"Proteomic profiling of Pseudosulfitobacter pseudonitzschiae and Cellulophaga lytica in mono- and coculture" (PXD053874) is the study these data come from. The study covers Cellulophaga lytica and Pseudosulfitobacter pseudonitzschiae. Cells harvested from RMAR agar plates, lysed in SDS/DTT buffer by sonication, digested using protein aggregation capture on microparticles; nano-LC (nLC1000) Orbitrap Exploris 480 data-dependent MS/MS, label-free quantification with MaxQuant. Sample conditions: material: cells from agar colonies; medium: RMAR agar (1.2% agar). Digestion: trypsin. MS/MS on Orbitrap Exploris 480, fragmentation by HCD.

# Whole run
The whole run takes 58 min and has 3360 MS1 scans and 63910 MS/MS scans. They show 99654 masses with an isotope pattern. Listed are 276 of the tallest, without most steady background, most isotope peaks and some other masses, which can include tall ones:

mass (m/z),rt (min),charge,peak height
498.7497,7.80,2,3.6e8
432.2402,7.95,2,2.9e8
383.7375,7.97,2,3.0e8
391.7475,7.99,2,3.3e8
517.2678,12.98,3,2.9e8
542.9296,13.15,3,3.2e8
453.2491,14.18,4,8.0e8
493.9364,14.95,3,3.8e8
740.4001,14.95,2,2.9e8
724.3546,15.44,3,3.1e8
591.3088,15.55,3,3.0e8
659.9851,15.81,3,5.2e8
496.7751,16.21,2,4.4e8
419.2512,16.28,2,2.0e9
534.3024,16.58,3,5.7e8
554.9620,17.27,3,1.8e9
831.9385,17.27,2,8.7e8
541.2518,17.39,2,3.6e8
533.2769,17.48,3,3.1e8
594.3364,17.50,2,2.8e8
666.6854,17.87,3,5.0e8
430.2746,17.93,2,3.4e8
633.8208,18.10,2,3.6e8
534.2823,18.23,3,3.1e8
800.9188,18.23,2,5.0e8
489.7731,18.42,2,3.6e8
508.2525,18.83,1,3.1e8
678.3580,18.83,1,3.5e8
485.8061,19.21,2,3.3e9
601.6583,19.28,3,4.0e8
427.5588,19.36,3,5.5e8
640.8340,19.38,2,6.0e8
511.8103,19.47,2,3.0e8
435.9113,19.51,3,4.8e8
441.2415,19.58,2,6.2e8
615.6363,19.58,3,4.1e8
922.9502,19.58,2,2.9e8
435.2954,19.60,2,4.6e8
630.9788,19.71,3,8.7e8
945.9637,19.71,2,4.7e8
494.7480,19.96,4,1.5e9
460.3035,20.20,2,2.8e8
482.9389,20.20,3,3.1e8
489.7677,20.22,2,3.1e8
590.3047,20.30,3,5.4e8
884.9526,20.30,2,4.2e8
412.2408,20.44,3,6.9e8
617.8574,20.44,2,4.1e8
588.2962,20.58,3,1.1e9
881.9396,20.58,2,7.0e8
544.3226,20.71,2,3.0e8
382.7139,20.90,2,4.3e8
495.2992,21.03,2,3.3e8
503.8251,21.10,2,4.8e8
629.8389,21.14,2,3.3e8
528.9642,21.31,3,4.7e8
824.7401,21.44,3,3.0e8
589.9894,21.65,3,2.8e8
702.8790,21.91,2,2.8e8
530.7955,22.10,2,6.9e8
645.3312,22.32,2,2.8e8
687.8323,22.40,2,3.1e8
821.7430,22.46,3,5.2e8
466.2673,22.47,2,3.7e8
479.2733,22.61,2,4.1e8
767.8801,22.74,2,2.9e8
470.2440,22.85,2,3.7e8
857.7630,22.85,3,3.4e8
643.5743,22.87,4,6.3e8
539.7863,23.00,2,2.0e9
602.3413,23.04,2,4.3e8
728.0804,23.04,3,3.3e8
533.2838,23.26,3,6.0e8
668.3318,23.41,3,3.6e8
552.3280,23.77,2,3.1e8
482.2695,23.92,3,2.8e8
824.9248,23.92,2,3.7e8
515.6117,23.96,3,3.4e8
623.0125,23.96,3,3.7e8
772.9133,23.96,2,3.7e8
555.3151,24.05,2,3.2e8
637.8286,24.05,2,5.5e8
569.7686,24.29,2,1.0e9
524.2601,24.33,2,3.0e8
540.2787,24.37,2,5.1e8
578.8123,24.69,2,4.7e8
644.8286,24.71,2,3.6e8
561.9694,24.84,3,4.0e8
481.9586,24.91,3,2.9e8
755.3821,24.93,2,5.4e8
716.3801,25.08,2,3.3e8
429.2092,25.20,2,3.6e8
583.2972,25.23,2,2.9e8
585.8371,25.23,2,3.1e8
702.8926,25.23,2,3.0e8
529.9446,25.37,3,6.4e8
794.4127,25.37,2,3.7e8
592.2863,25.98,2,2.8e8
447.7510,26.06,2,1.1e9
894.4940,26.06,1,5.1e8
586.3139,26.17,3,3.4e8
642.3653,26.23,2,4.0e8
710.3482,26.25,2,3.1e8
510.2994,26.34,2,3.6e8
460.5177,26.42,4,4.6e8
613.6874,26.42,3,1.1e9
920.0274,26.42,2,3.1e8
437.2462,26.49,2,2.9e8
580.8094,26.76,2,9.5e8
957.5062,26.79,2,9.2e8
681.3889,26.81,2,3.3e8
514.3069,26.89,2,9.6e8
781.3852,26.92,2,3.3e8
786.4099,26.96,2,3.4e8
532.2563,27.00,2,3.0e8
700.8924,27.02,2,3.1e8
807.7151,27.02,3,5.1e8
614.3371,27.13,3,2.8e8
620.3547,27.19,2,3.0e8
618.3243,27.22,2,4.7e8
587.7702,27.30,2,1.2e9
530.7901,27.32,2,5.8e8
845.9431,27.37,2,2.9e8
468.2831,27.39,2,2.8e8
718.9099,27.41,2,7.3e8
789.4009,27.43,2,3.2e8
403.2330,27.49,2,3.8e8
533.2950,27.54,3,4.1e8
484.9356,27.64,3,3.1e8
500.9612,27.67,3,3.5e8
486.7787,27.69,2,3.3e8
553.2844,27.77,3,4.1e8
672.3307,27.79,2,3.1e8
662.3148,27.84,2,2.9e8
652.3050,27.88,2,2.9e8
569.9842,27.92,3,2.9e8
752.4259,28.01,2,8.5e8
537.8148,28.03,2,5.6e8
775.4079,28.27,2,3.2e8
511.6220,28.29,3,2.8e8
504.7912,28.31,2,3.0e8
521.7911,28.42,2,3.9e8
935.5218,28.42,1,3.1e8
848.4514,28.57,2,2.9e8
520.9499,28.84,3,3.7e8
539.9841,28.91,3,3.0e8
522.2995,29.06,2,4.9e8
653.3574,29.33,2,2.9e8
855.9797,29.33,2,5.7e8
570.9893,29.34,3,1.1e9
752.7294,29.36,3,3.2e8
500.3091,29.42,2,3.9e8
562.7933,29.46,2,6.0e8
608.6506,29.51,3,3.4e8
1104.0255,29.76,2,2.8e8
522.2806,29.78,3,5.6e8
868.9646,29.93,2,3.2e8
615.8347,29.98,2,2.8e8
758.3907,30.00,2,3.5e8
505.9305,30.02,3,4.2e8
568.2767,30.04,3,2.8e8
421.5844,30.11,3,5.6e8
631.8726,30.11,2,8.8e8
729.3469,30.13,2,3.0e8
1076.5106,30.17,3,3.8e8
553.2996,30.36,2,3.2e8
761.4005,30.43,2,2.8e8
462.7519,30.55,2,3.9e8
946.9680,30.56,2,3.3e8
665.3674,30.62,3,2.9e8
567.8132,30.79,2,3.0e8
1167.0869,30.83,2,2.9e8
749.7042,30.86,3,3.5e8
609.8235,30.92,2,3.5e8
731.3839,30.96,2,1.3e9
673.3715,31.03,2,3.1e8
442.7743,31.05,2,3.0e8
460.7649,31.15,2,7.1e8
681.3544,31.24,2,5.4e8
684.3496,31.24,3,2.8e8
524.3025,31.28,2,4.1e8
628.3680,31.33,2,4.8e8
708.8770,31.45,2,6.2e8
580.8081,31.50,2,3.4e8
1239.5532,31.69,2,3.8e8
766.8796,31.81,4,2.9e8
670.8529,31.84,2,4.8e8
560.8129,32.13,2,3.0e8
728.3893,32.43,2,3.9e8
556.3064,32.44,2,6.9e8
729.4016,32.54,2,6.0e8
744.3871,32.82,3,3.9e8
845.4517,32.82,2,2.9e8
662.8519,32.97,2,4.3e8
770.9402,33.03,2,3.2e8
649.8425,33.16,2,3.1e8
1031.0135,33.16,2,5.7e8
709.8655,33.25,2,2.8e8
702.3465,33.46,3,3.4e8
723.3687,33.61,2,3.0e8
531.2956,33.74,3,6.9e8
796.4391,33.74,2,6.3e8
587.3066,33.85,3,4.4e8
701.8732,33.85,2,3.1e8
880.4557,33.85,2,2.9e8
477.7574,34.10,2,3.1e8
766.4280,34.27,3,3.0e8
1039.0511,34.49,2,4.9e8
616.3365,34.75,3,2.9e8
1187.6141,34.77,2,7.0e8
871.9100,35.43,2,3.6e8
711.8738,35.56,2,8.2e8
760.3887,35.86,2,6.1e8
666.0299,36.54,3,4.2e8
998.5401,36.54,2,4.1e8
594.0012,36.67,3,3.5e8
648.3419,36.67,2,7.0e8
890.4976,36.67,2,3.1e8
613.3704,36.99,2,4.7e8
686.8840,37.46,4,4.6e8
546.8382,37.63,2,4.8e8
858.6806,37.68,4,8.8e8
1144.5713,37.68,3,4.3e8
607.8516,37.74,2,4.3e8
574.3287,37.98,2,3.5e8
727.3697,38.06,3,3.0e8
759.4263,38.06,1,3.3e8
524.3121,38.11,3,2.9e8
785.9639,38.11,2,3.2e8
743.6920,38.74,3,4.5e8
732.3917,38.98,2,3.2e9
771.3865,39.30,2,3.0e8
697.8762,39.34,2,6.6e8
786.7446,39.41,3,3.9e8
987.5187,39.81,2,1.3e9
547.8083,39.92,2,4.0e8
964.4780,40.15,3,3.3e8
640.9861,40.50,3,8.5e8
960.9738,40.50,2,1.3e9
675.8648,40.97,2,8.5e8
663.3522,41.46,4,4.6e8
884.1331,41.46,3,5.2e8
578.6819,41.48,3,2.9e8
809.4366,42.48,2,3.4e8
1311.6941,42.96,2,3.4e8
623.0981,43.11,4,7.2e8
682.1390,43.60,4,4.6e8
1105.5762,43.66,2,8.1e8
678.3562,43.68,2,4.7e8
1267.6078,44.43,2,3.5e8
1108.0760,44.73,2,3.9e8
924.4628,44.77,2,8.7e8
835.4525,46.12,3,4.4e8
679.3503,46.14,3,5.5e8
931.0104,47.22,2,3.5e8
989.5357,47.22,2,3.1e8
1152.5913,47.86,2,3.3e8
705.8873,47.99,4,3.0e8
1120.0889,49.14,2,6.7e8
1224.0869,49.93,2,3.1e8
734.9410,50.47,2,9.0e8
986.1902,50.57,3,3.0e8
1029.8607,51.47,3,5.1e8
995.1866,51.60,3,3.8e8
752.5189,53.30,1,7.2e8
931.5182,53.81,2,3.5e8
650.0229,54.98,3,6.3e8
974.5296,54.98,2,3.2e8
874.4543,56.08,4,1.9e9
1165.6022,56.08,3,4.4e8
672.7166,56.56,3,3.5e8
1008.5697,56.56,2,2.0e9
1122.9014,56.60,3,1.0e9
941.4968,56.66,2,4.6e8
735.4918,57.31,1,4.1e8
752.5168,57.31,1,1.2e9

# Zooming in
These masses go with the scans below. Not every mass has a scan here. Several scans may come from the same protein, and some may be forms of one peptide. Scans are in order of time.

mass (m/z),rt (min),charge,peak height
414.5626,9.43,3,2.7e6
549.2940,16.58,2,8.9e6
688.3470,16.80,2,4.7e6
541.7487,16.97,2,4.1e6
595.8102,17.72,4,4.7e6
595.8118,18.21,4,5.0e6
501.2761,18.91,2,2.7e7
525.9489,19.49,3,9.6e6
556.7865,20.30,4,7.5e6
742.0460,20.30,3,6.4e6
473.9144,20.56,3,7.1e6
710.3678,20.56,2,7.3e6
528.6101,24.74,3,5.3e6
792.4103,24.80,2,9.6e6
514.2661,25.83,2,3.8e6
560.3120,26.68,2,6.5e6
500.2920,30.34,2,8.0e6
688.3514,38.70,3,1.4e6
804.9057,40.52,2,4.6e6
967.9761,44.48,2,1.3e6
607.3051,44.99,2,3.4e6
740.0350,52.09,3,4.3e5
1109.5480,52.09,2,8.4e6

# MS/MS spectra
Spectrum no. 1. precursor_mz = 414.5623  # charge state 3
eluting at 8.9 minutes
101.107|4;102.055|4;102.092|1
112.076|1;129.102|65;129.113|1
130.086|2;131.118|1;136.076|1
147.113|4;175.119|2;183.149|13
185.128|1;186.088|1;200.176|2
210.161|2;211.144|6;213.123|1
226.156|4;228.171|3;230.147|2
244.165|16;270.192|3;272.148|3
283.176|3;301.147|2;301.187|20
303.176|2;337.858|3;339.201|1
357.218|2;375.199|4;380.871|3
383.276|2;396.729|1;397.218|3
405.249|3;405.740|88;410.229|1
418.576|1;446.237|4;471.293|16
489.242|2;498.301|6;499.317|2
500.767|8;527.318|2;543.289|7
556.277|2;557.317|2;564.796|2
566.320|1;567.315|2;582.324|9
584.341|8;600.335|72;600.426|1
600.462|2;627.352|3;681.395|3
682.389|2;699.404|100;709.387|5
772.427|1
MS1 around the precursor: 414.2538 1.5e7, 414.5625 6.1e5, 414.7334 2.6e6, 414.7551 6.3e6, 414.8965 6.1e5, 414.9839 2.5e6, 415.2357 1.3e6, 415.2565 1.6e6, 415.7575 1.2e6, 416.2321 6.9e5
First choice: none found
Seems to contain ions of: KVEGIGPK, charge 2, m/z 414.25; its peaks: y1+ 147.113, b2+ 228.171, y2+ 244.165, y3+ 301.187, y5+ 471.293, b5+ 527.318, b6+ 584.341, y6+ 600.335, b7+ 681.395, y7+ 699.404

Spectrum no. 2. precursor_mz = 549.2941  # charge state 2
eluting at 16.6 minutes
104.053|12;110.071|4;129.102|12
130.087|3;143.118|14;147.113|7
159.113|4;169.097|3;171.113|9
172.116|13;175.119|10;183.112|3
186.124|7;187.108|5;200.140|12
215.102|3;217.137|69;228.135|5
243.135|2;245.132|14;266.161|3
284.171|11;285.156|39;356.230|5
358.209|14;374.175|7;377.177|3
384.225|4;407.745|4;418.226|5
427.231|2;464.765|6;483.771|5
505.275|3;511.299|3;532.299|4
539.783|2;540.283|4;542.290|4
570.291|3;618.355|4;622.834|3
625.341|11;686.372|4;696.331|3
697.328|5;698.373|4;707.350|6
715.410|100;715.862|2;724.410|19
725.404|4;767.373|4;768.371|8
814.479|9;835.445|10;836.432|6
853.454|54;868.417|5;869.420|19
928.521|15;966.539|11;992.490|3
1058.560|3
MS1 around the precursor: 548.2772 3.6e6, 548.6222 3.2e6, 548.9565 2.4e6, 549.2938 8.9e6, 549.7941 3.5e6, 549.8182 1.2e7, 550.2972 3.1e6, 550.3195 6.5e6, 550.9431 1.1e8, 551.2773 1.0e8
First choice: MIEVNNLHK
Probability: 99%
Ion assignments:
217.137	a2+
853.454	y7+
724.410	y6+
245.132	b2+
104.053	immonium M
129.102	y1-H2O+
625.341	y5+
284.171	y2+
966.539	y8+
835.445	y7-H2O+
147.113	y1+
374.175	b3+
836.432	y7-NH3+
483.771	y8++
418.226	y7-H2O++
540.283	prec-H2O++
110.071	immonium H
266.161	y2-H2O+
130.087	y1-NH3+
511.299	y4+
427.231	y7++
Further peaks fit a co-eluting peptide: GINVPLKSDR, charge 2, m/z 549.82; its peaks: b2+ 171.113, y1+ 175.119, b3+ 285.156, y3+ 377.177, b4+ 384.225, y4+ 505.275, y5+ 618.355, y6+ 715.410, y7+ 814.479, y8+ 928.521

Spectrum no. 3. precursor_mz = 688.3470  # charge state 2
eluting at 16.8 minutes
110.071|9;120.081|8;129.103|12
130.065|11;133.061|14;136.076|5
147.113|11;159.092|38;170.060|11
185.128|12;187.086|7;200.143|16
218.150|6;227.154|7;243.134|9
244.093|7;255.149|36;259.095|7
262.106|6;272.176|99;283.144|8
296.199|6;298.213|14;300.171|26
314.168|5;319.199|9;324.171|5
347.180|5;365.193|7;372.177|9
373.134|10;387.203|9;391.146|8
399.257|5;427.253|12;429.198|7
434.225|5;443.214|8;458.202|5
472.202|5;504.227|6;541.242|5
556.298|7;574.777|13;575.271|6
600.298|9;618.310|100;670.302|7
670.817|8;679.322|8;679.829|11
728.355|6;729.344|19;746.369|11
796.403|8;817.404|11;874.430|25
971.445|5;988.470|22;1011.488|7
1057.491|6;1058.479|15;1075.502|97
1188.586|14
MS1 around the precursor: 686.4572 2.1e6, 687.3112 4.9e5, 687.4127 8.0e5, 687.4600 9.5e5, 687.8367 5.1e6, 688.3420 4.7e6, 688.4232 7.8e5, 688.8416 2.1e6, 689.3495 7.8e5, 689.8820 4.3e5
First choice: NLHNTPYQFNK
Probability: 90%
Ion assignments:
574.777	y9++
129.103	y1-H2O+
147.113	y1+
679.829	prec-NH3++
110.071	immonium H
796.403	y6+
120.081	immonium F
1011.488	y8+
365.193	b3+
136.076	immonium Y
347.180	b3-H2O+
Further peaks fit a co-eluting peptide: WLSNGAQPSDTAK, charge 2, m/z 687.84; its peaks: y2+ 218.150, b2+ 300.171, y3+ 319.199, b3+ 387.203, y4+ 434.225, y6+ 618.310, y7+ 746.369, y8+ 817.404, y9+ 874.430, y10+ 988.470, y11+ 1075.502, y12+ 1188.586

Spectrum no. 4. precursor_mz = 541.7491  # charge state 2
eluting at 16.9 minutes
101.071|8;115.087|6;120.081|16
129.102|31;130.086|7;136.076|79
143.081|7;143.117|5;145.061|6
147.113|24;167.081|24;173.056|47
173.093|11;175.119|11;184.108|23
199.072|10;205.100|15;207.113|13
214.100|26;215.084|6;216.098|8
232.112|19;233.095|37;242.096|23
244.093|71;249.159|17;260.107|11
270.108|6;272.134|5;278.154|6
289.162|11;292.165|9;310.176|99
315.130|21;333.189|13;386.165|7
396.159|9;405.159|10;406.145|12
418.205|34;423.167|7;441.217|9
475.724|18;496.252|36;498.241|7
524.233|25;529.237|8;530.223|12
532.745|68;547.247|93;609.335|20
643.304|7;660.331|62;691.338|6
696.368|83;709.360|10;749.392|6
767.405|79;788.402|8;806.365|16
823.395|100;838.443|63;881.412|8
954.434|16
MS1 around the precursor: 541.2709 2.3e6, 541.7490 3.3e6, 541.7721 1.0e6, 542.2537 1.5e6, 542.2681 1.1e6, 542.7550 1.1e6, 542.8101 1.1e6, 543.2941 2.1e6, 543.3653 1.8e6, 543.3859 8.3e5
First choice: QMYIEERN
Probability: 90%
Ion assignments:
823.395	y6+
547.247	y4+
136.076	immonium Y
532.745	prec-H2O++
660.331	y5+
418.205	y3+
242.096	b2-H2O+
232.112	a2+
475.724	b7++
954.434	y7+
806.365	y6-NH3+
530.223	y4-NH3+
406.145	b3-NH3+
260.107	b2+
289.162	y2+
405.159	b3-H2O+
529.237	y4-H2O+
101.071	a1+
643.304	y5-NH3+
423.167	b3+
272.134	y2-NH3+
Further peaks fit a co-eluting peptide: DGAAASIYGTR, charge 2, m/z 541.27; its peaks: b2+ 173.056, y1+ 175.119, b3+ 244.093, b4+ 315.130, y3+ 333.189, b5+ 386.165, y4+ 496.252, y5+ 609.335, y6+ 696.368, y7+ 767.405, y8+ 838.443

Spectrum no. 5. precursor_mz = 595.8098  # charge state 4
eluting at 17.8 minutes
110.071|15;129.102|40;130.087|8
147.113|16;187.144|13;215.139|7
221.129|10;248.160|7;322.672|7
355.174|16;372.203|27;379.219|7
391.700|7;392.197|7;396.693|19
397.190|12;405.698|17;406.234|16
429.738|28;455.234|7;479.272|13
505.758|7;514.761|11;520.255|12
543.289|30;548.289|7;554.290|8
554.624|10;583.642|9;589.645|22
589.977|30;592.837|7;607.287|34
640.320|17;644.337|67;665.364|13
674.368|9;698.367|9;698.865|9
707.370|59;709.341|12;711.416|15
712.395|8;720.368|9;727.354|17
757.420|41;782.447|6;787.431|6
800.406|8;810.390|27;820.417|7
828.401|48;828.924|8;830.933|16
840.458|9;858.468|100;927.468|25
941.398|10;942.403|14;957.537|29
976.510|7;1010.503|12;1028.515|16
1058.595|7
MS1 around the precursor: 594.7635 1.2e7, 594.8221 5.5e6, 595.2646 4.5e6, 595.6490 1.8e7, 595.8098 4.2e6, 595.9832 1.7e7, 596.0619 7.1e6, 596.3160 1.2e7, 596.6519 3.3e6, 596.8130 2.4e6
First choice: RVNLIDAHHKYPSEISGGMQK
Probability: 90%
Ion assignments:
129.102	y1-H2O+
607.287	y6+
830.933	b14++
147.113	y1+
110.071	immonium H
711.416	b6+
665.364	b11-H2O++
520.255	y5+
554.624	b14+++ 13C
674.368	b11++
720.368	y7+
554.290	b14+++
130.087	y1-NH3+
592.837	b10++
782.447	b7+
Further peaks fit a co-eluting peptide: KGWPGNSTVTLTHSATK, charge 3, m/z 595.65; its peaks: y2+ 248.160, b3+ 372.203, y5+ 543.289, b6+ 640.320, y6+ 644.337, b7+ 727.354, y7+ 757.420, b8+ 828.401, y8+ 858.468, b9+ 927.468, y9+ 957.537, b10+ 1028.515

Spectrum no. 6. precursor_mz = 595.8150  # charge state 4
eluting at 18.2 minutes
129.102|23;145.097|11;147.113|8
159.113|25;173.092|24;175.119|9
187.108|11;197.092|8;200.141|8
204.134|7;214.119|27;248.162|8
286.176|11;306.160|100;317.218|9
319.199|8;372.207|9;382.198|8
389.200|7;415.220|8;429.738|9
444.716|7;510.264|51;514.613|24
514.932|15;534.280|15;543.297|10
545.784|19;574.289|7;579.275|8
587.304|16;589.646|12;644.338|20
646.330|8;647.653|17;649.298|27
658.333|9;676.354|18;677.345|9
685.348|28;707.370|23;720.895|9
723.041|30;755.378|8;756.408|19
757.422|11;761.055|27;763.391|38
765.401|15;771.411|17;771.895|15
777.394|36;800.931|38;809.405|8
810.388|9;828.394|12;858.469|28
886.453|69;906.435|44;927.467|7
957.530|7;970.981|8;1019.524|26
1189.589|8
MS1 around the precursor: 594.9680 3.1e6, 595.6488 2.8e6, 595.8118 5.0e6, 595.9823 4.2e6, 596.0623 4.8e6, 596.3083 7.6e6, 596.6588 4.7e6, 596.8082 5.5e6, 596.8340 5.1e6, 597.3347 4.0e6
First choice: VNLIDAHHKYPSEISGGMQKR
Probability: 90%
Ion assignments:
763.391	y7+
723.041	y19+++
858.469	y8-H2O+
685.348	y18+++
214.119	b2+
761.055	y20+++
676.354	y6+
647.653	y17+++
429.738	y8-H2O++
175.119	y1+
970.981	y17++
1189.589	y11+
809.405	y14++
382.198	y7++
197.092	b2-NH3+
Further peaks fit a co-eluting peptide: TALEKDIDMR, charge 2, m/z 596.30; its peaks: b2+ 173.092, b3+ 286.176, y2+ 306.160, b4+ 415.220, y5+ 649.298, y6+ 777.394, b8+ 886.453, y7+ 906.435, y8+ 1019.524

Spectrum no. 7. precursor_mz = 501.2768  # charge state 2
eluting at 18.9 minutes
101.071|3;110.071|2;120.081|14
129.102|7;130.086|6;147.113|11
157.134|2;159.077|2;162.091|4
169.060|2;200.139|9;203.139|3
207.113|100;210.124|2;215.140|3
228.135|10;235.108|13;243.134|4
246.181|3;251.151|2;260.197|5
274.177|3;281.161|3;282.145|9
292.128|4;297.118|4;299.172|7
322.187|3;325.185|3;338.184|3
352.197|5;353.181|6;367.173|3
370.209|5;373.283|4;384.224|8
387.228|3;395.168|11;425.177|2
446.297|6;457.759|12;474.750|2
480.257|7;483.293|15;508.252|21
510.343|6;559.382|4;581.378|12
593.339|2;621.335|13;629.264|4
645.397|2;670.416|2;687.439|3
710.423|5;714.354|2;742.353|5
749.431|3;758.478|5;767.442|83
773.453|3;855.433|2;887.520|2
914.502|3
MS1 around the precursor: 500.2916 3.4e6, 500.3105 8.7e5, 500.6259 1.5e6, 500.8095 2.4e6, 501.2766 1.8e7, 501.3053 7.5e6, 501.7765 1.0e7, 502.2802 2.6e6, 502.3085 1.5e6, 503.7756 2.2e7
First choice: SFGEAHILK
Probability: 99%
Ion assignments:
207.113	a2+
767.442	y7+
120.081	immonium F
235.108	b2+
581.378	y5+
457.759	y8++
395.168	GEAH internal
147.113	y1+
384.224	y7++
129.102	y1-H2O+
130.086	y1-NH3+
510.343	y4+
710.423	y6+
260.197	y2+
742.353	b7+
292.128	b3+
373.283	y3+
629.264	b6+
322.187	AHI internal
749.431	y7-H2O+
914.502	y8+
110.071	immonium H
714.354	a7+
855.433	b8+
251.151	HI internal

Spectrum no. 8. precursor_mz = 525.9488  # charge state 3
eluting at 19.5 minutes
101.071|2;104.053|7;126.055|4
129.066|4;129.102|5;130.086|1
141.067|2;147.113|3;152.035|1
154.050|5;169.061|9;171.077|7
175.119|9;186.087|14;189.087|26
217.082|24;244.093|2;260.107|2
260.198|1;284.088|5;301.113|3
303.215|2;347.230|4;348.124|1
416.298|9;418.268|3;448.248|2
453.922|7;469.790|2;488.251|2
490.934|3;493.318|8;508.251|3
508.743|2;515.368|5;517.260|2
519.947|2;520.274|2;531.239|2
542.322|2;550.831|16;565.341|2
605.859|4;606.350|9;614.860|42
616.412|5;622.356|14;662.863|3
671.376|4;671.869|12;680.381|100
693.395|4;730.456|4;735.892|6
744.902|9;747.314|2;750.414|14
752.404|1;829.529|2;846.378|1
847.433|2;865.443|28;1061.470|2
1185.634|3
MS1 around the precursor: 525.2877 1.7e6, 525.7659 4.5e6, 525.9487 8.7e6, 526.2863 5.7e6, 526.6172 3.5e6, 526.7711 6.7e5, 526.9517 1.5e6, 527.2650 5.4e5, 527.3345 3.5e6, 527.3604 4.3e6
First choice: SEMQDRVNTVLKR
Probability: 99%
Ion assignments:
680.381	y11++
614.860	y10++
189.087	a2+
217.082	b2+
550.831	y9++
671.869	y11-NH3++
606.350	y10-NH3++
416.298	y3+
744.902	y12++
175.119	y1+
493.318	y8++
104.053	immonium M
453.922	y11+++
735.892	y12-H2O++
616.412	y5+
515.368	y4+
730.456	y6+
671.376	y11-H2O++
605.859	y10-H2O++
531.239	b9++
519.947	prec-H2O+++
303.215	y2+
542.322	y9-NH3++
520.274	prec-NH3+++
260.107	MQ internal
101.071	immonium Q
747.314	b6+
244.093	QD internal
1061.470	b9+
829.529	y7+
348.124	b3+
846.378	b7+
Further peaks fit a co-eluting peptide: GQDGAGFASIK, charge 2, m/z 525.77; its peaks: y1+ 147.113, b2+ 186.087, y2+ 260.198, b3+ 301.113, y3+ 347.230, y4+ 418.268, y6+ 622.356, y7+ 693.395, y8+ 750.414, y9+ 865.443

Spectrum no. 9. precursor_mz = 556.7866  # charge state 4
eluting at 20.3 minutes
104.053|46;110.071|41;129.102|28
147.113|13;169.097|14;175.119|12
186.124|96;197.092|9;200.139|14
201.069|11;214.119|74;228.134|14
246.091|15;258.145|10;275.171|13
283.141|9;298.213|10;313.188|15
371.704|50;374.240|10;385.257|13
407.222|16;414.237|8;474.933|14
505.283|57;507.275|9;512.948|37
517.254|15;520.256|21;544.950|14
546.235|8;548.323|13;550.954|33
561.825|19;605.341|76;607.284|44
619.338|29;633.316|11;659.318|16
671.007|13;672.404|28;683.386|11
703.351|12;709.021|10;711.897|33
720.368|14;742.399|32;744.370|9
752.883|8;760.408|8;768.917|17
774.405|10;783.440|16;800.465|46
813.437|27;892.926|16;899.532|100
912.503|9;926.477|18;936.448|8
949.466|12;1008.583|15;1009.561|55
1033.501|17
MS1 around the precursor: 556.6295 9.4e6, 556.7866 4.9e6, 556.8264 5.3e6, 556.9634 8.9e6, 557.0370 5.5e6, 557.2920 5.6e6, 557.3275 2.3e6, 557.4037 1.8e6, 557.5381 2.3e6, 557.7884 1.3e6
Relative to scan 5, this peptide measures about 156.09 Da lighter. Recurring here: that scan's y1+, y5+, y6+ and y7+. Moved by the same mass, divided by the ion's charge: scan 5's b14++ to 752.883 (b13++ here).
First choice: VNLIDAHHKYPSEISGGMQK
Probability: 99%
Ion assignments:
186.124	a2+
214.119	b2+
104.053	immonium M
607.284	y6+
110.071	immonium H
129.102	y1-H2O+
520.256	y5+
1033.501	y10+
892.926	y16++
246.091	GGM internal
517.254	y10++
720.368	y7+
275.171	y2+
147.113	y1+
671.007	y18+++
703.351	y7-NH3+
949.466	y17++
633.316	y17+++
258.145	y2-NH3+
709.021	y19+++
744.370	b13-NH3++
197.092	b2-NH3+
936.448	y9+
752.883	b13++
Further peaks fit a co-eluting peptide: NVVQNALVQK, charge 2, m/z 556.83; its peaks: b3+ 313.188, y3+ 374.240, y6+ 672.404, y7+ 800.465, y8+ 899.532

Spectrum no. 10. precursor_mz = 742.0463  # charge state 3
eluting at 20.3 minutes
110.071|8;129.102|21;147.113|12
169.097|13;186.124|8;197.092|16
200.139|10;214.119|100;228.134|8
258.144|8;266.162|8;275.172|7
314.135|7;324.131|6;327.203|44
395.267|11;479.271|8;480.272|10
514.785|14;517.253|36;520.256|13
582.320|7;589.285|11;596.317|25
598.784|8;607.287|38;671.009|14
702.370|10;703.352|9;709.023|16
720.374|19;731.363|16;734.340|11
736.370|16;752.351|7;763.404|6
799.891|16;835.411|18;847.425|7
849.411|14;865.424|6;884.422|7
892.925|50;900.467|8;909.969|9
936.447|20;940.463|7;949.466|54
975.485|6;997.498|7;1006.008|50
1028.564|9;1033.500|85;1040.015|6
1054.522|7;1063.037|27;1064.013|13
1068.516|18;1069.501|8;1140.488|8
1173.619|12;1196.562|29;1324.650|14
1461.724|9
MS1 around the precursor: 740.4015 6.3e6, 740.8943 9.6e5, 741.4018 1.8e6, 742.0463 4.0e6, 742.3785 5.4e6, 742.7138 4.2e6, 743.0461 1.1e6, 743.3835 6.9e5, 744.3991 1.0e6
The same neutral mass as scan 9, at another charge and at about the same time. Shared peaks include that scan's y7+, y9+, y10+, y10++, y16++, y17++, y18+++ and y19+++.
First choice: VNLIDAHHKYPSEISGGMQK
Probability: 99%
Ion assignments:
214.119	b2+
1033.500	y10+
949.466	y17++
1006.008	y18++
892.925	y16++
327.203	b3+
607.287	y6+
517.253	y10++
1196.562	y11+
1063.037	y19++
596.317	b10++
129.102	y1-H2O+
936.447	y9+
720.374	y7+
835.411	y15++
731.363	y13++
709.023	y19+++
197.092	b2-NH3+
736.370	prec-NH3+++
799.891	y14++
671.009	y18+++
514.785	b9++
1324.650	y12+
849.411	y8+
520.256	y5+
147.113	y1+
1173.619	b10-H2O+
200.139	NL-CO internal
1028.564	b9+
909.969	b17++
1461.724	y13+
703.352	y7-NH3+
258.144	y2-NH3+
900.467	b8+
598.784	y11++
266.162	HK internal
186.124	a2+
228.134	NL internal
110.071	immonium H
940.463	y17-H2O++
1054.522	y19-NH3++
275.172	y2+
314.135	PSE internal
997.498	y18-NH3++
975.485	b18++
324.131	DAH internal
763.404	b7+

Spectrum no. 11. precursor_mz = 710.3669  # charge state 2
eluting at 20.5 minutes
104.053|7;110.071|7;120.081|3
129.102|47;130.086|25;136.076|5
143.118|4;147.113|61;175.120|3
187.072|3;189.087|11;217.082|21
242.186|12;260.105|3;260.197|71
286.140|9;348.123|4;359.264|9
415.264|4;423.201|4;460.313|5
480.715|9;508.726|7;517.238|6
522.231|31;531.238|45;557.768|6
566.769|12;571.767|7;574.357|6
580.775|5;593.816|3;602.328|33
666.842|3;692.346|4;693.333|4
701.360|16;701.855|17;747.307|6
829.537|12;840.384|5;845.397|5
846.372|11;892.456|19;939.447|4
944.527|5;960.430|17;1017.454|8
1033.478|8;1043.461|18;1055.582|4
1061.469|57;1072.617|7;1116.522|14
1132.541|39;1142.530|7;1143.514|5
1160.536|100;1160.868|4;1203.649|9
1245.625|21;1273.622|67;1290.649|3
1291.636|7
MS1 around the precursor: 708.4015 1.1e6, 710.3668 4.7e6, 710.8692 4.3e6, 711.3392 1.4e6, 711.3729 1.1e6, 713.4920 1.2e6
Compared with scan 8, the neutral mass is about 156.11 Da lighter. The peaks in common include that scan's b2+, b3+, b6+, b7+, b9+ and b9++. Moved by the same mass: that scan's y2+ to 147.113 (y1+ here), y3+ to 260.197 (y2+ here), y4+ to 359.264 (y3+ here), y5+ to 460.313 (y4+ here), y6+ to 574.357 (y5+ here).
First choice: SEMQDRVNTVLK
Probability: 99%
Ion assignments:
1160.536	b10+
260.197	y2+
1273.622	b11+
147.113	y1+
1061.469	b9+
129.102	y1-H2O+
531.238	b9++
1132.541	a10+
602.328	y10++
522.231	b9-H2O++
130.086	y1-NH3+
217.082	b2+
1245.625	a11+
1043.461	b9-H2O+
960.430	b8+
701.855	prec-NH3++
701.360	prec-H2O++
242.186	y2-H2O+
829.537	y7+
189.087	a2+
846.372	b7+
359.264	y3+
480.715	b8++
1203.649	y10+
1033.478	a9+
1142.530	b10-H2O+
571.767	b10-H2O++
104.053	immonium M
1072.617	y9+
574.357	y5+
747.307	b6+
460.313	y4+
580.775	b10++
1143.514	b10-NH3+
415.264	y7++
348.123	b3+
1055.582	y9-NH3+
260.105	MQ internal
666.842	y11++
593.816	y10-NH3++

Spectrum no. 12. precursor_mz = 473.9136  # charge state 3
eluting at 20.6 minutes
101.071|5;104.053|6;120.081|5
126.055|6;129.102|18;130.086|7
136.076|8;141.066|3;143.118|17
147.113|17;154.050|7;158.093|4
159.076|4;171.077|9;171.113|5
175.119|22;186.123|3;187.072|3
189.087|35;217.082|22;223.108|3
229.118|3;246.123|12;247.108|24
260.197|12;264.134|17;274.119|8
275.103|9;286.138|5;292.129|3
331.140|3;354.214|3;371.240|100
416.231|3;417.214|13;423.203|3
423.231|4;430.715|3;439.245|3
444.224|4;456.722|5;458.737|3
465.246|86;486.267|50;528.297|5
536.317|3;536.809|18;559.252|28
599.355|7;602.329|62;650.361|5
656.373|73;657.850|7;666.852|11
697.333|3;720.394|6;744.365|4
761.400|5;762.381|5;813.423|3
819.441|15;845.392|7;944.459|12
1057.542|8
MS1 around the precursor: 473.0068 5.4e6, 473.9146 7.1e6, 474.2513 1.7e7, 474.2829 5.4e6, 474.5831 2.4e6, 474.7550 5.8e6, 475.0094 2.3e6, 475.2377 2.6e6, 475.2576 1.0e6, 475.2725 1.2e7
Same neutral mass as scan 11, in a different charge state and at about the same time. Shared peaks include that scan's b2+, y1+, y2+, y10++ and y11++.
First choice: SEMQDRVNTVLK
Probability: 90%
Ion assignments:
602.329	y10++
189.087	a2+
217.082	b2+
129.102	y1-H2O+
536.809	y9++
147.113	y1+
260.197	y2+
666.852	y11++
130.086	y1-NH3+
657.850	y11-H2O++
104.053	immonium M
528.297	y9-NH3++
101.071	immonium Q
Further peaks fit a co-eluting peptide: QYGIDPVR, charge 2, m/z 474.25; its peaks: y1+ 175.119, b2+ 292.129, y3+ 371.240, y4+ 486.267, y5+ 599.355, y6+ 656.373, y7+ 819.441

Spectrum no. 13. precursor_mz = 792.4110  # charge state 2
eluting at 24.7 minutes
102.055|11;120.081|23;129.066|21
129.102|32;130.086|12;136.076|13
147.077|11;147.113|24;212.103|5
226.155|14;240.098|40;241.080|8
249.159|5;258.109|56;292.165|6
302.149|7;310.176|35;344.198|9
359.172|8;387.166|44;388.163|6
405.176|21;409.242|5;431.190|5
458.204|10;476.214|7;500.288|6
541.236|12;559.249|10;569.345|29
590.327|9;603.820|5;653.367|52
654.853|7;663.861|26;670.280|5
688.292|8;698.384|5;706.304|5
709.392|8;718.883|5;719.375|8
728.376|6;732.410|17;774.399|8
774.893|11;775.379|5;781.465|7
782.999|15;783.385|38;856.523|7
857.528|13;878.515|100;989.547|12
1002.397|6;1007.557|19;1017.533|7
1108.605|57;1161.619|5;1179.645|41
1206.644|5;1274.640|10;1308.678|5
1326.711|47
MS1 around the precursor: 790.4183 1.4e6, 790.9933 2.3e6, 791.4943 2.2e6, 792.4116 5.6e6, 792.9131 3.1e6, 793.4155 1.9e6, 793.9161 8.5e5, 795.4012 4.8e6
First choice: EQFATEPKPFVYK
Probability: 99%
Ion assignments:
878.515	y7+
1108.605	y9+
258.109	b2+
653.367	y5+
1326.711	y11+
387.166	b3-H2O+
1179.645	y10+
240.098	b2-H2O+
310.176	y2+
129.102	y1-H2O+
569.345	PKPFV internal
663.861	y11++
147.113	y1+
120.081	immonium F
405.176	b3+
1007.557	y8+
732.410	PKPFVY internal
226.155	PK internal
136.076	immonium Y
989.547	y8-H2O+
130.086	y1-NH3+
102.055	a1+
458.204	b4-H2O+
1274.640	b11+
559.249	b5-H2O+
590.327	y10++
344.198	PFV internal
241.080	b2-NH3+
719.375	y12-NH3++
688.292	b6-H2O+
476.214	b4+
781.465	y6+
654.853	y11-H2O++
292.165	y2-H2O+
409.242	y3+
706.304	b6+
718.883	y12-H2O++

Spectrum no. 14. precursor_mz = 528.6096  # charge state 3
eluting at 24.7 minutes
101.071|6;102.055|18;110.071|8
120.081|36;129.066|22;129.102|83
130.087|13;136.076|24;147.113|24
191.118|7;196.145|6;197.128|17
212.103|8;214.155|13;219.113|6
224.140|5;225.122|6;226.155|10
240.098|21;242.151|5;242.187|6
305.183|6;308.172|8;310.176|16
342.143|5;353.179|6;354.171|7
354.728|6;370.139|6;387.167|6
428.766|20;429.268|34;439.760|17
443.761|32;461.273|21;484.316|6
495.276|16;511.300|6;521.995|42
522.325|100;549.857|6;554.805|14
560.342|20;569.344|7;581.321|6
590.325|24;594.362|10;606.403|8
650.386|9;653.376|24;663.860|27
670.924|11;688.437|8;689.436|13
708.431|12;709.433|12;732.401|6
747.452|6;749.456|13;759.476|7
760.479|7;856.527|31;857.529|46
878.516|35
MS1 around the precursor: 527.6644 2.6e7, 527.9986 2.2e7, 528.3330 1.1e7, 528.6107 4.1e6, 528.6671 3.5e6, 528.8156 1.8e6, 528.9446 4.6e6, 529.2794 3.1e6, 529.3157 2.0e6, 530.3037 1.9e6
Same neutral mass as scan 13, at another charge and at about the same time. Recurring here: that scan's y1+, y2+, y7+, y10++ and y11++.
First choice: EQFATEPKPFVYK
Probability: 99%
Ion assignments:
129.102	y1-H2O+
120.081	immonium F
878.516	y7+
663.860	y11++
136.076	immonium Y
590.325	y10++
147.113	y1+
240.098	b2-H2O+
102.055	a1+
439.760	y7++
495.276	y8-H2O++
310.176	y2+
554.805	y9++
130.087	y1-NH3+
569.344	PKPFV internal
387.167	b3-H2O+
101.071	immonium Q
581.321	y10-H2O++
Further peaks fit a co-eluting peptide: QLEIKIPAKVGVGTK, charge 3, m/z 527.66; its peaks: b2+ 242.151, y3+ 305.183, y5+ 461.273, y6+ 560.342, y7+ 688.437, y8+ 759.476, y9+ 856.527

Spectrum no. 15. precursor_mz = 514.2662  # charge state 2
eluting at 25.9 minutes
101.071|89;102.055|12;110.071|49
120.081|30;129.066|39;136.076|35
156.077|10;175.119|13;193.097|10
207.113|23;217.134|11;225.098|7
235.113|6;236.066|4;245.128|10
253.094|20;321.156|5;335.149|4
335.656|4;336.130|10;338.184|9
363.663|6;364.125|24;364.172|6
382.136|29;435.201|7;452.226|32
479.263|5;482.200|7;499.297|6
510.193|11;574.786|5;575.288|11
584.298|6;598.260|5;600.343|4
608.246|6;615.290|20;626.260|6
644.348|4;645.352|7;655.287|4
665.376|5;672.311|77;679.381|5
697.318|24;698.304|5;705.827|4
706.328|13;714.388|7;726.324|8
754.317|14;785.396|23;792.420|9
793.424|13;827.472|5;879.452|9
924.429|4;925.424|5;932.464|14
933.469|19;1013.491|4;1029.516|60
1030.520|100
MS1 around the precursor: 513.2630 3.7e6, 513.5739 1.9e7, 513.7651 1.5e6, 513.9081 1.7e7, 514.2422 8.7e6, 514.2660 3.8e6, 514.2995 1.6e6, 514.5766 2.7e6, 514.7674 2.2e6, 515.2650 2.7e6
First choice: SFNSIGQFK
Probability: 50%
Ion assignments:
101.071	immonium Q
120.081	immonium F
207.113	a2+
793.424	y7+
679.381	y6+
479.263	y4+
321.156	a3+
Further peaks fit a co-eluting peptide: GAEDHPFLGYNYR, charge 3, m/z 513.57; its peaks: b2+ 129.066, y1+ 175.119, y2+ 338.184, y3+ 452.226, b5+ 510.193, y4+ 615.290, y5+ 672.311, b7+ 754.317, y6+ 785.396, y7+ 932.464, y8+ 1029.516

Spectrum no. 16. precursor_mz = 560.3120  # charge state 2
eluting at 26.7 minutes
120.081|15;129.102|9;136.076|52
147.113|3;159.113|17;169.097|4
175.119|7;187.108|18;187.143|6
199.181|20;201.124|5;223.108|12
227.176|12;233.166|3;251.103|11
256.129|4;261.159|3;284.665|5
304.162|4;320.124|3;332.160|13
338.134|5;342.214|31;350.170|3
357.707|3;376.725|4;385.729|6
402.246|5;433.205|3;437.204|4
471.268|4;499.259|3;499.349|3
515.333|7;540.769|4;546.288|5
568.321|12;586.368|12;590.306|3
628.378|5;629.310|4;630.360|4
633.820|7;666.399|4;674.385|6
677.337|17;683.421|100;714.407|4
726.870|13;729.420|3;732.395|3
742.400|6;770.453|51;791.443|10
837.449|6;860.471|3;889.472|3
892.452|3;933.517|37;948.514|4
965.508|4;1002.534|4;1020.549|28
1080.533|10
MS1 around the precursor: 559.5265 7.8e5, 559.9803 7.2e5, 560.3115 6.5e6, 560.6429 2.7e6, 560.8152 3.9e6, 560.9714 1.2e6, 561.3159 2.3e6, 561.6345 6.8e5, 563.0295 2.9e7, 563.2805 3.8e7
First choice: VSYSPALNLR
Probability: 99%
Ion assignments:
683.421	y6+
136.076	immonium Y
770.453	y7+
933.517	y8+
342.214	y6++
1020.549	y9+
187.108	b2+
159.113	a2+
332.160	b3-H2O+
223.108	SY-CO internal
586.368	y5+
251.103	SY internal
175.119	y1+
515.333	y4+
385.729	y7++
338.134	SYS internal
402.246	y3+
256.129	SPA internal
1002.534	y9-H2O+
169.097	b2-H2O+
437.204	b4+
376.725	y7-H2O++
666.399	y6-NH3+
320.124	SYS-H2O internal
350.170	b3+

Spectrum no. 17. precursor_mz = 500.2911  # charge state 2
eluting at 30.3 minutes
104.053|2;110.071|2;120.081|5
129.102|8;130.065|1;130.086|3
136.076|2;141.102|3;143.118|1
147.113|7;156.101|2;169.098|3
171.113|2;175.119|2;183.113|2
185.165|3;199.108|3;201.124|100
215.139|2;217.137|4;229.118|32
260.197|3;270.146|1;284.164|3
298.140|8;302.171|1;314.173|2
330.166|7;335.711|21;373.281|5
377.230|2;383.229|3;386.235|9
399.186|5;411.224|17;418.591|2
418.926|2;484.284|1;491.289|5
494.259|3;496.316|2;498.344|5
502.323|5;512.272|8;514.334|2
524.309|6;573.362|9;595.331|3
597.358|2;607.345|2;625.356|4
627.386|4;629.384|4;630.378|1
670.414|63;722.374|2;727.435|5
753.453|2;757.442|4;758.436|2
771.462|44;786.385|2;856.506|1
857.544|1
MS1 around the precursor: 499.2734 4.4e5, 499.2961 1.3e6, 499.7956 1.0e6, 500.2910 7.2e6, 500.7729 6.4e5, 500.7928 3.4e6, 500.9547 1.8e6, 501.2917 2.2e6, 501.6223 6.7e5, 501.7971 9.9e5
First choice: DITPAELIK
Probability: 99%
Ion assignments:
201.124	a2+
670.414	y6+
771.462	y7+
229.118	b2+
335.711	y6++
411.224	PAEL internal
386.235	y7++
573.362	y5+
298.140	PAE internal
129.102	y1-H2O+
147.113	y1+
330.166	b3+
524.309	PAELI internal
491.289	prec-H2O++
373.281	y3+
502.323	y4+
399.186	TPAE internal
383.229	ITPA internal
260.197	y2+
130.086	y1-NH3+
199.108	TP internal
141.102	PA-CO internal
169.098	PA internal
377.230	y7-H2O++
722.374	b7-H2O+
171.113	TP-CO internal
753.453	y7-H2O+
215.139	IT internal
314.173	AEL internal
302.171	a3+
270.146	TPA internal

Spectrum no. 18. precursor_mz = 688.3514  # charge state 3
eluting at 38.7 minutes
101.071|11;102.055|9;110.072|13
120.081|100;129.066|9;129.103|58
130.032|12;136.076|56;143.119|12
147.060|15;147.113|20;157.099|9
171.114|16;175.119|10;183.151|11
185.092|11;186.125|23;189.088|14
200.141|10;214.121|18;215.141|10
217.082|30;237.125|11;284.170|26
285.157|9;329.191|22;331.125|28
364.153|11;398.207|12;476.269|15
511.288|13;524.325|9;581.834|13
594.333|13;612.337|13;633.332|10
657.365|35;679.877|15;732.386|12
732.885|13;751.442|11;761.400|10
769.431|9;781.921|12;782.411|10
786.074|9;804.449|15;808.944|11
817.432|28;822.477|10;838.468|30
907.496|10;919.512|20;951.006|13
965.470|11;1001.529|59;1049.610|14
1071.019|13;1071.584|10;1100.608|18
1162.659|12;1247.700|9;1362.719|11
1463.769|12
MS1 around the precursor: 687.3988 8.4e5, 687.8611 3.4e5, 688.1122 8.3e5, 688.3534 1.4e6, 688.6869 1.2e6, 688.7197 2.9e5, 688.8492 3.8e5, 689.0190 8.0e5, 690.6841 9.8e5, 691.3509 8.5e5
First choice: TDNVAVTDFVYSSELFKK
Probability: 99%
Ion assignments:
120.081	immonium F
1001.529	y8+
129.103	y1-H2O+
136.076	immonium Y
217.082	b2+
838.468	y7+
817.432	y14++
331.125	b3+
147.113	y1+
1100.608	y9+
189.088	a2+
732.885	y12++ 13C
781.921	y13++
732.386	y12++
1463.769	y12+
1362.719	y11+
751.442	y6+
364.153	TDF internal
102.055	immonium E
285.157	NVA internal
1247.700	y10+

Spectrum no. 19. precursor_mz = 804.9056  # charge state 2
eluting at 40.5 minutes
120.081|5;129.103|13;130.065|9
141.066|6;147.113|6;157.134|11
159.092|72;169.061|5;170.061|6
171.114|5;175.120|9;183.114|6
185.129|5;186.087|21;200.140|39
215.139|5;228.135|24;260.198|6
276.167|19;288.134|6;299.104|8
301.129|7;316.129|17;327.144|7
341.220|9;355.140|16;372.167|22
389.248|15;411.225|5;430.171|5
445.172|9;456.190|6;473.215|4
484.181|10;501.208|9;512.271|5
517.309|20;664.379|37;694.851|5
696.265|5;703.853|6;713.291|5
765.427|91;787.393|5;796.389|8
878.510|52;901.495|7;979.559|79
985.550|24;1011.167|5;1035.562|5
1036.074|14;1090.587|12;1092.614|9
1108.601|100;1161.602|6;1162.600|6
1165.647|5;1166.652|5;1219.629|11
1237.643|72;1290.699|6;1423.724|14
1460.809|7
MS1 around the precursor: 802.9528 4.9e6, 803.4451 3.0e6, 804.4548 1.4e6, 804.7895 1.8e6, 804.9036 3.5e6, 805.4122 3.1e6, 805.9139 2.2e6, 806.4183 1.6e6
First choice: ANWEETLTFQITR
Probability: 99%
Ion assignments:
1108.601	y9+
765.427	y6+
979.559	y8+
159.092	immonium W
1237.643	y10+
878.510	y7+
664.379	y5+
372.167	b3+
186.087	b2+
517.309	y4+
276.167	y2+
316.129	WE internal
355.140	b3-NH3+
389.248	y3+
1423.724	y11+
1090.587	y9-H2O+
1219.629	y10-H2O+
484.181	b4-NH3+
445.172	WEE internal
501.208	b4+
175.120	y1+
796.389	prec-NH3++
301.129	NW internal
288.134	WE-CO internal
703.853	y11-NH3++
120.081	immonium F
713.291	b6-H2O+
169.061	b2-NH3+
215.139	TL internal
430.171	NWE internal
473.215	a4+

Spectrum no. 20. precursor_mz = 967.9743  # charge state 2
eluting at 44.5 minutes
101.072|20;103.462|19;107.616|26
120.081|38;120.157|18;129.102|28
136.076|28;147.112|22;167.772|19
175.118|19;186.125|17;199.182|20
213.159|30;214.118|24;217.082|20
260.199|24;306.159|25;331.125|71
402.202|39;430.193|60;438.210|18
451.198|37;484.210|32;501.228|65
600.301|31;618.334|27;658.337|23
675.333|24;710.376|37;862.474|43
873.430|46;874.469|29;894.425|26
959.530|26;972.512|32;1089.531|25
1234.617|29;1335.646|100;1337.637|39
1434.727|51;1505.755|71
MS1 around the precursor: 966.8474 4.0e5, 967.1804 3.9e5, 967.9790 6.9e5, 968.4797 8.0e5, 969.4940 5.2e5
Compared with scan 18, the neutral mass is about 128.10 Da lighter. The peaks in common include that scan's b2+, b3+ and y1+. Moved by the same mass: that scan's y7+ to 710.376 (y6+ here), y8+ to 873.430 (y7+ here), y9+ to 972.512 (y8+ here), y11+ to 1234.617 (y10+ here), y12+ to 1335.646 (y11+ here).
First choice: TDNVAVTDFVYSSELFK
Probability: 99%
Ion assignments:
1335.646	y11+
1505.755	y13+
331.125	b3+
501.228	b5+
430.193	b4+
1434.727	y12+
873.430	y7+
120.081	immonium F
710.376	y6+
484.210	b5-NH3+
972.512	y8+
600.301	b6+
1234.617	y10+
136.076	immonium Y
129.102	y1-H2O+
214.118	NV internal
147.112	y1+
217.082	b2+
186.125	NV-CO internal

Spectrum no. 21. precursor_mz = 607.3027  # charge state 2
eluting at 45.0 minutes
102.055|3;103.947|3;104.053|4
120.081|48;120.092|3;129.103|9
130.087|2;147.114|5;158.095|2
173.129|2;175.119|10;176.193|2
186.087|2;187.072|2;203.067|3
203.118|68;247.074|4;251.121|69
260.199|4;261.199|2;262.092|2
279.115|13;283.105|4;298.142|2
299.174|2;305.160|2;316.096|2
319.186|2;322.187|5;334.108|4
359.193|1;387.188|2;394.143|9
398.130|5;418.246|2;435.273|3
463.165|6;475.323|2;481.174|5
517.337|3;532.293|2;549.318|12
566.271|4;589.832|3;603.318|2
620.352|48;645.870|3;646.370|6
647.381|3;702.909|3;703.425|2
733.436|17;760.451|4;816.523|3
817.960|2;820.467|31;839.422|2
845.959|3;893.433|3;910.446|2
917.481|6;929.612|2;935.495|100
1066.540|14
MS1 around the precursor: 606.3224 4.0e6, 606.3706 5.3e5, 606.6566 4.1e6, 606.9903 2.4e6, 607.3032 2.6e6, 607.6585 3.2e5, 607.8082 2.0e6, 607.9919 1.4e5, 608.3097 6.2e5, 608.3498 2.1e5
First choice: FMDSIANLFR
Probability: 90%
Ion assignments:
935.495	y8+
251.121	a2+
120.081	immonium F
620.352	y5+
820.467	y7+
733.436	y6+
1066.540	y9+
279.115	b2+
549.318	y4+
175.119	y1+
394.143	b3+
917.481	y8-H2O+
463.165	b4-H2O+
322.187	y2+
481.174	b4+
104.053	immonium M
334.108	MDS internal
247.074	MD internal
435.273	y3+
203.067	DS internal
316.096	MDS-H2O internal
418.246	y3-NH3+
305.160	y2-NH3+
387.188	DSIA internal
532.293	y4-NH3+
158.095	y1-NH3+
299.174	IAN internal
186.087	AN internal

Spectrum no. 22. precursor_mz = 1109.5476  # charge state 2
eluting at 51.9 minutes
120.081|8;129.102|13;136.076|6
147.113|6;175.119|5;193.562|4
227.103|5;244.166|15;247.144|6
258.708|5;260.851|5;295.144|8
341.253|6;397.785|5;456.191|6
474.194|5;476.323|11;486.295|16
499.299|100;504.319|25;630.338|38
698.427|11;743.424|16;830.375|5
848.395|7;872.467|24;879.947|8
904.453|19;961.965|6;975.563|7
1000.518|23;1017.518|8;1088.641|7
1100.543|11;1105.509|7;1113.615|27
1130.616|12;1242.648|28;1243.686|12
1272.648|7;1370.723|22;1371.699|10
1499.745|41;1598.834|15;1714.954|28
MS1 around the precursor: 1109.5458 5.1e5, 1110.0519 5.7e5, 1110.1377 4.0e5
First choice: GFGTEQVEQELQELMPNLR
Probability: 99%
Ion assignments:
499.299	y4+
1499.745	y12+
630.338	y5+
1242.648	y10+
1113.615	y9+
872.467	y7+
1000.518	y8+
1370.723	y11+
743.424	y6+
1598.834	y13+
1100.543	prec-H2O++
120.081	immonium F
848.395	b8+
830.375	b8-H2O+
175.119	y1+
474.194	b5-H2O+

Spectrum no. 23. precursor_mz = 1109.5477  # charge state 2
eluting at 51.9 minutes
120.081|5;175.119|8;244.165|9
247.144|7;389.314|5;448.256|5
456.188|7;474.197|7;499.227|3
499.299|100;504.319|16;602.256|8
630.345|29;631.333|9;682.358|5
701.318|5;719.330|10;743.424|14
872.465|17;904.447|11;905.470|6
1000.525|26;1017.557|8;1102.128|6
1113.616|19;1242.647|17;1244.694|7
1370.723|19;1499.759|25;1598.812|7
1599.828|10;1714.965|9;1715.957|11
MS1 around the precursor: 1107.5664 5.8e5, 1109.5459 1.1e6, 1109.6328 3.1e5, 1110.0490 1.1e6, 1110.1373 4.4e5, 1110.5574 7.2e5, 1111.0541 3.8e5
The same precursor as scan 22 and at about the same time. The peaks in common include that scan's y6+, y7+, y8+, y9+, y10+, y11+, y12+ and y13+.
First choice: GFGTEQVEQELQELMPNLR
Probability: 99%
Ion assignments:
499.299	y4+
630.345	y5+
1000.525	y8+
1499.759	y12+
1370.723	y11+
1113.616	y9+
1242.647	y10+
872.465	y7+
743.424	y6+
1599.828	y13+ 13C
719.330	b7+
602.256	b6-H2O+
175.119	y1+
1598.812	y13+
474.197	b5-H2O+
701.318	b7-H2O+
120.081	immonium F

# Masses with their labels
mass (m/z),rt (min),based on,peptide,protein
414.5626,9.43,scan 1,unassigned,-
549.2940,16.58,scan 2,MIEVNNLHK,Sulfate-transporting ATPase (F0REC4)
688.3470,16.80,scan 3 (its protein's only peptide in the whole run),NLHNTPYQFNK,rlmF (rests on one peptide)
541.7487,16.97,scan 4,QMYIEERN,Sulfate-transporting ATPase (F0REC4)
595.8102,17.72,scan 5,RVNLIDAHHKYPSEISGGMQK,Sulfate-transporting ATPase (F0REC4)
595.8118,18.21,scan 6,VNLIDAHHKYPSEISGGMQKR,Sulfate-transporting ATPase (F0REC4)
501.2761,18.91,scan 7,SFGEAHILK,Sulfate-transporting ATPase (F0REC4)
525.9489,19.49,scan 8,SEMQDRVNTVLKR,Sulfate-transporting ATPase (F0REC4)
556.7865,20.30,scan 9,VNLIDAHHKYPSEISGGMQK,Sulfate-transporting ATPase (F0REC4)
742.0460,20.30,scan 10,VNLIDAHHKYPSEISGGMQK,Sulfate-transporting ATPase (F0REC4)
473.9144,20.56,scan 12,SEMQDRVNTVLK,Sulfate-transporting ATPase (F0REC4)
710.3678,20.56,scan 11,SEMQDRVNTVLK,Sulfate-transporting ATPase (F0REC4)
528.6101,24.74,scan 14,EQFATEPKPFVYK,SbsA Ig-like domain-containing protein (F0REW7)
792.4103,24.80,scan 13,EQFATEPKPFVYK,SbsA Ig-like domain-containing protein (F0REW7)
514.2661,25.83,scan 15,SFNSIGQFK (uncertain),"priA, if the peptide is right"
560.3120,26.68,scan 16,VSYSPALNLR,SbsA Ig-like domain-containing protein (F0REW7)
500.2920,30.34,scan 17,DITPAELIK,SbsA Ig-like domain-containing protein (F0REW7)
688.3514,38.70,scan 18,TDNVAVTDFVYSSELFKK,Sulfate-transporting ATPase (F0REC4)
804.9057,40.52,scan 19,ANWEETLTFQITR,SbsA Ig-like domain-containing protein (F0REW7)
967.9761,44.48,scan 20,TDNVAVTDFVYSSELFK,Sulfate-transporting ATPase (F0REC4)
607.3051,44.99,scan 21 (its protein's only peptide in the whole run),FMDSIANLFR,"Peptidase S54, rhomboid domain protein (F0RH52) (rests on one peptide)"
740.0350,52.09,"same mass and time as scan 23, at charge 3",GFGTEQVEQELQELMPNLR,priA
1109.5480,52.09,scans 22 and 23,GFGTEQVEQELQELMPNLR,priA

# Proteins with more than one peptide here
- Scans 2, 4, 5, 6, 7, 8, 9, 10, 11, 12, 18 and 20: 10 peptides of Sulfate-transporting ATPase (Celly_2078, F0REC4). These scans cover residues 1-18, 112-145, 228-245 and 248-255 of its 255 residues.
- Scans 13, 14, 16, 17 and 19: 4 peptides of SbsA Ig-like domain-containing protein (Celly_1093, F0REW7). These scans cover residues 33-41, 467-479 and 514-536 of its 536 residues.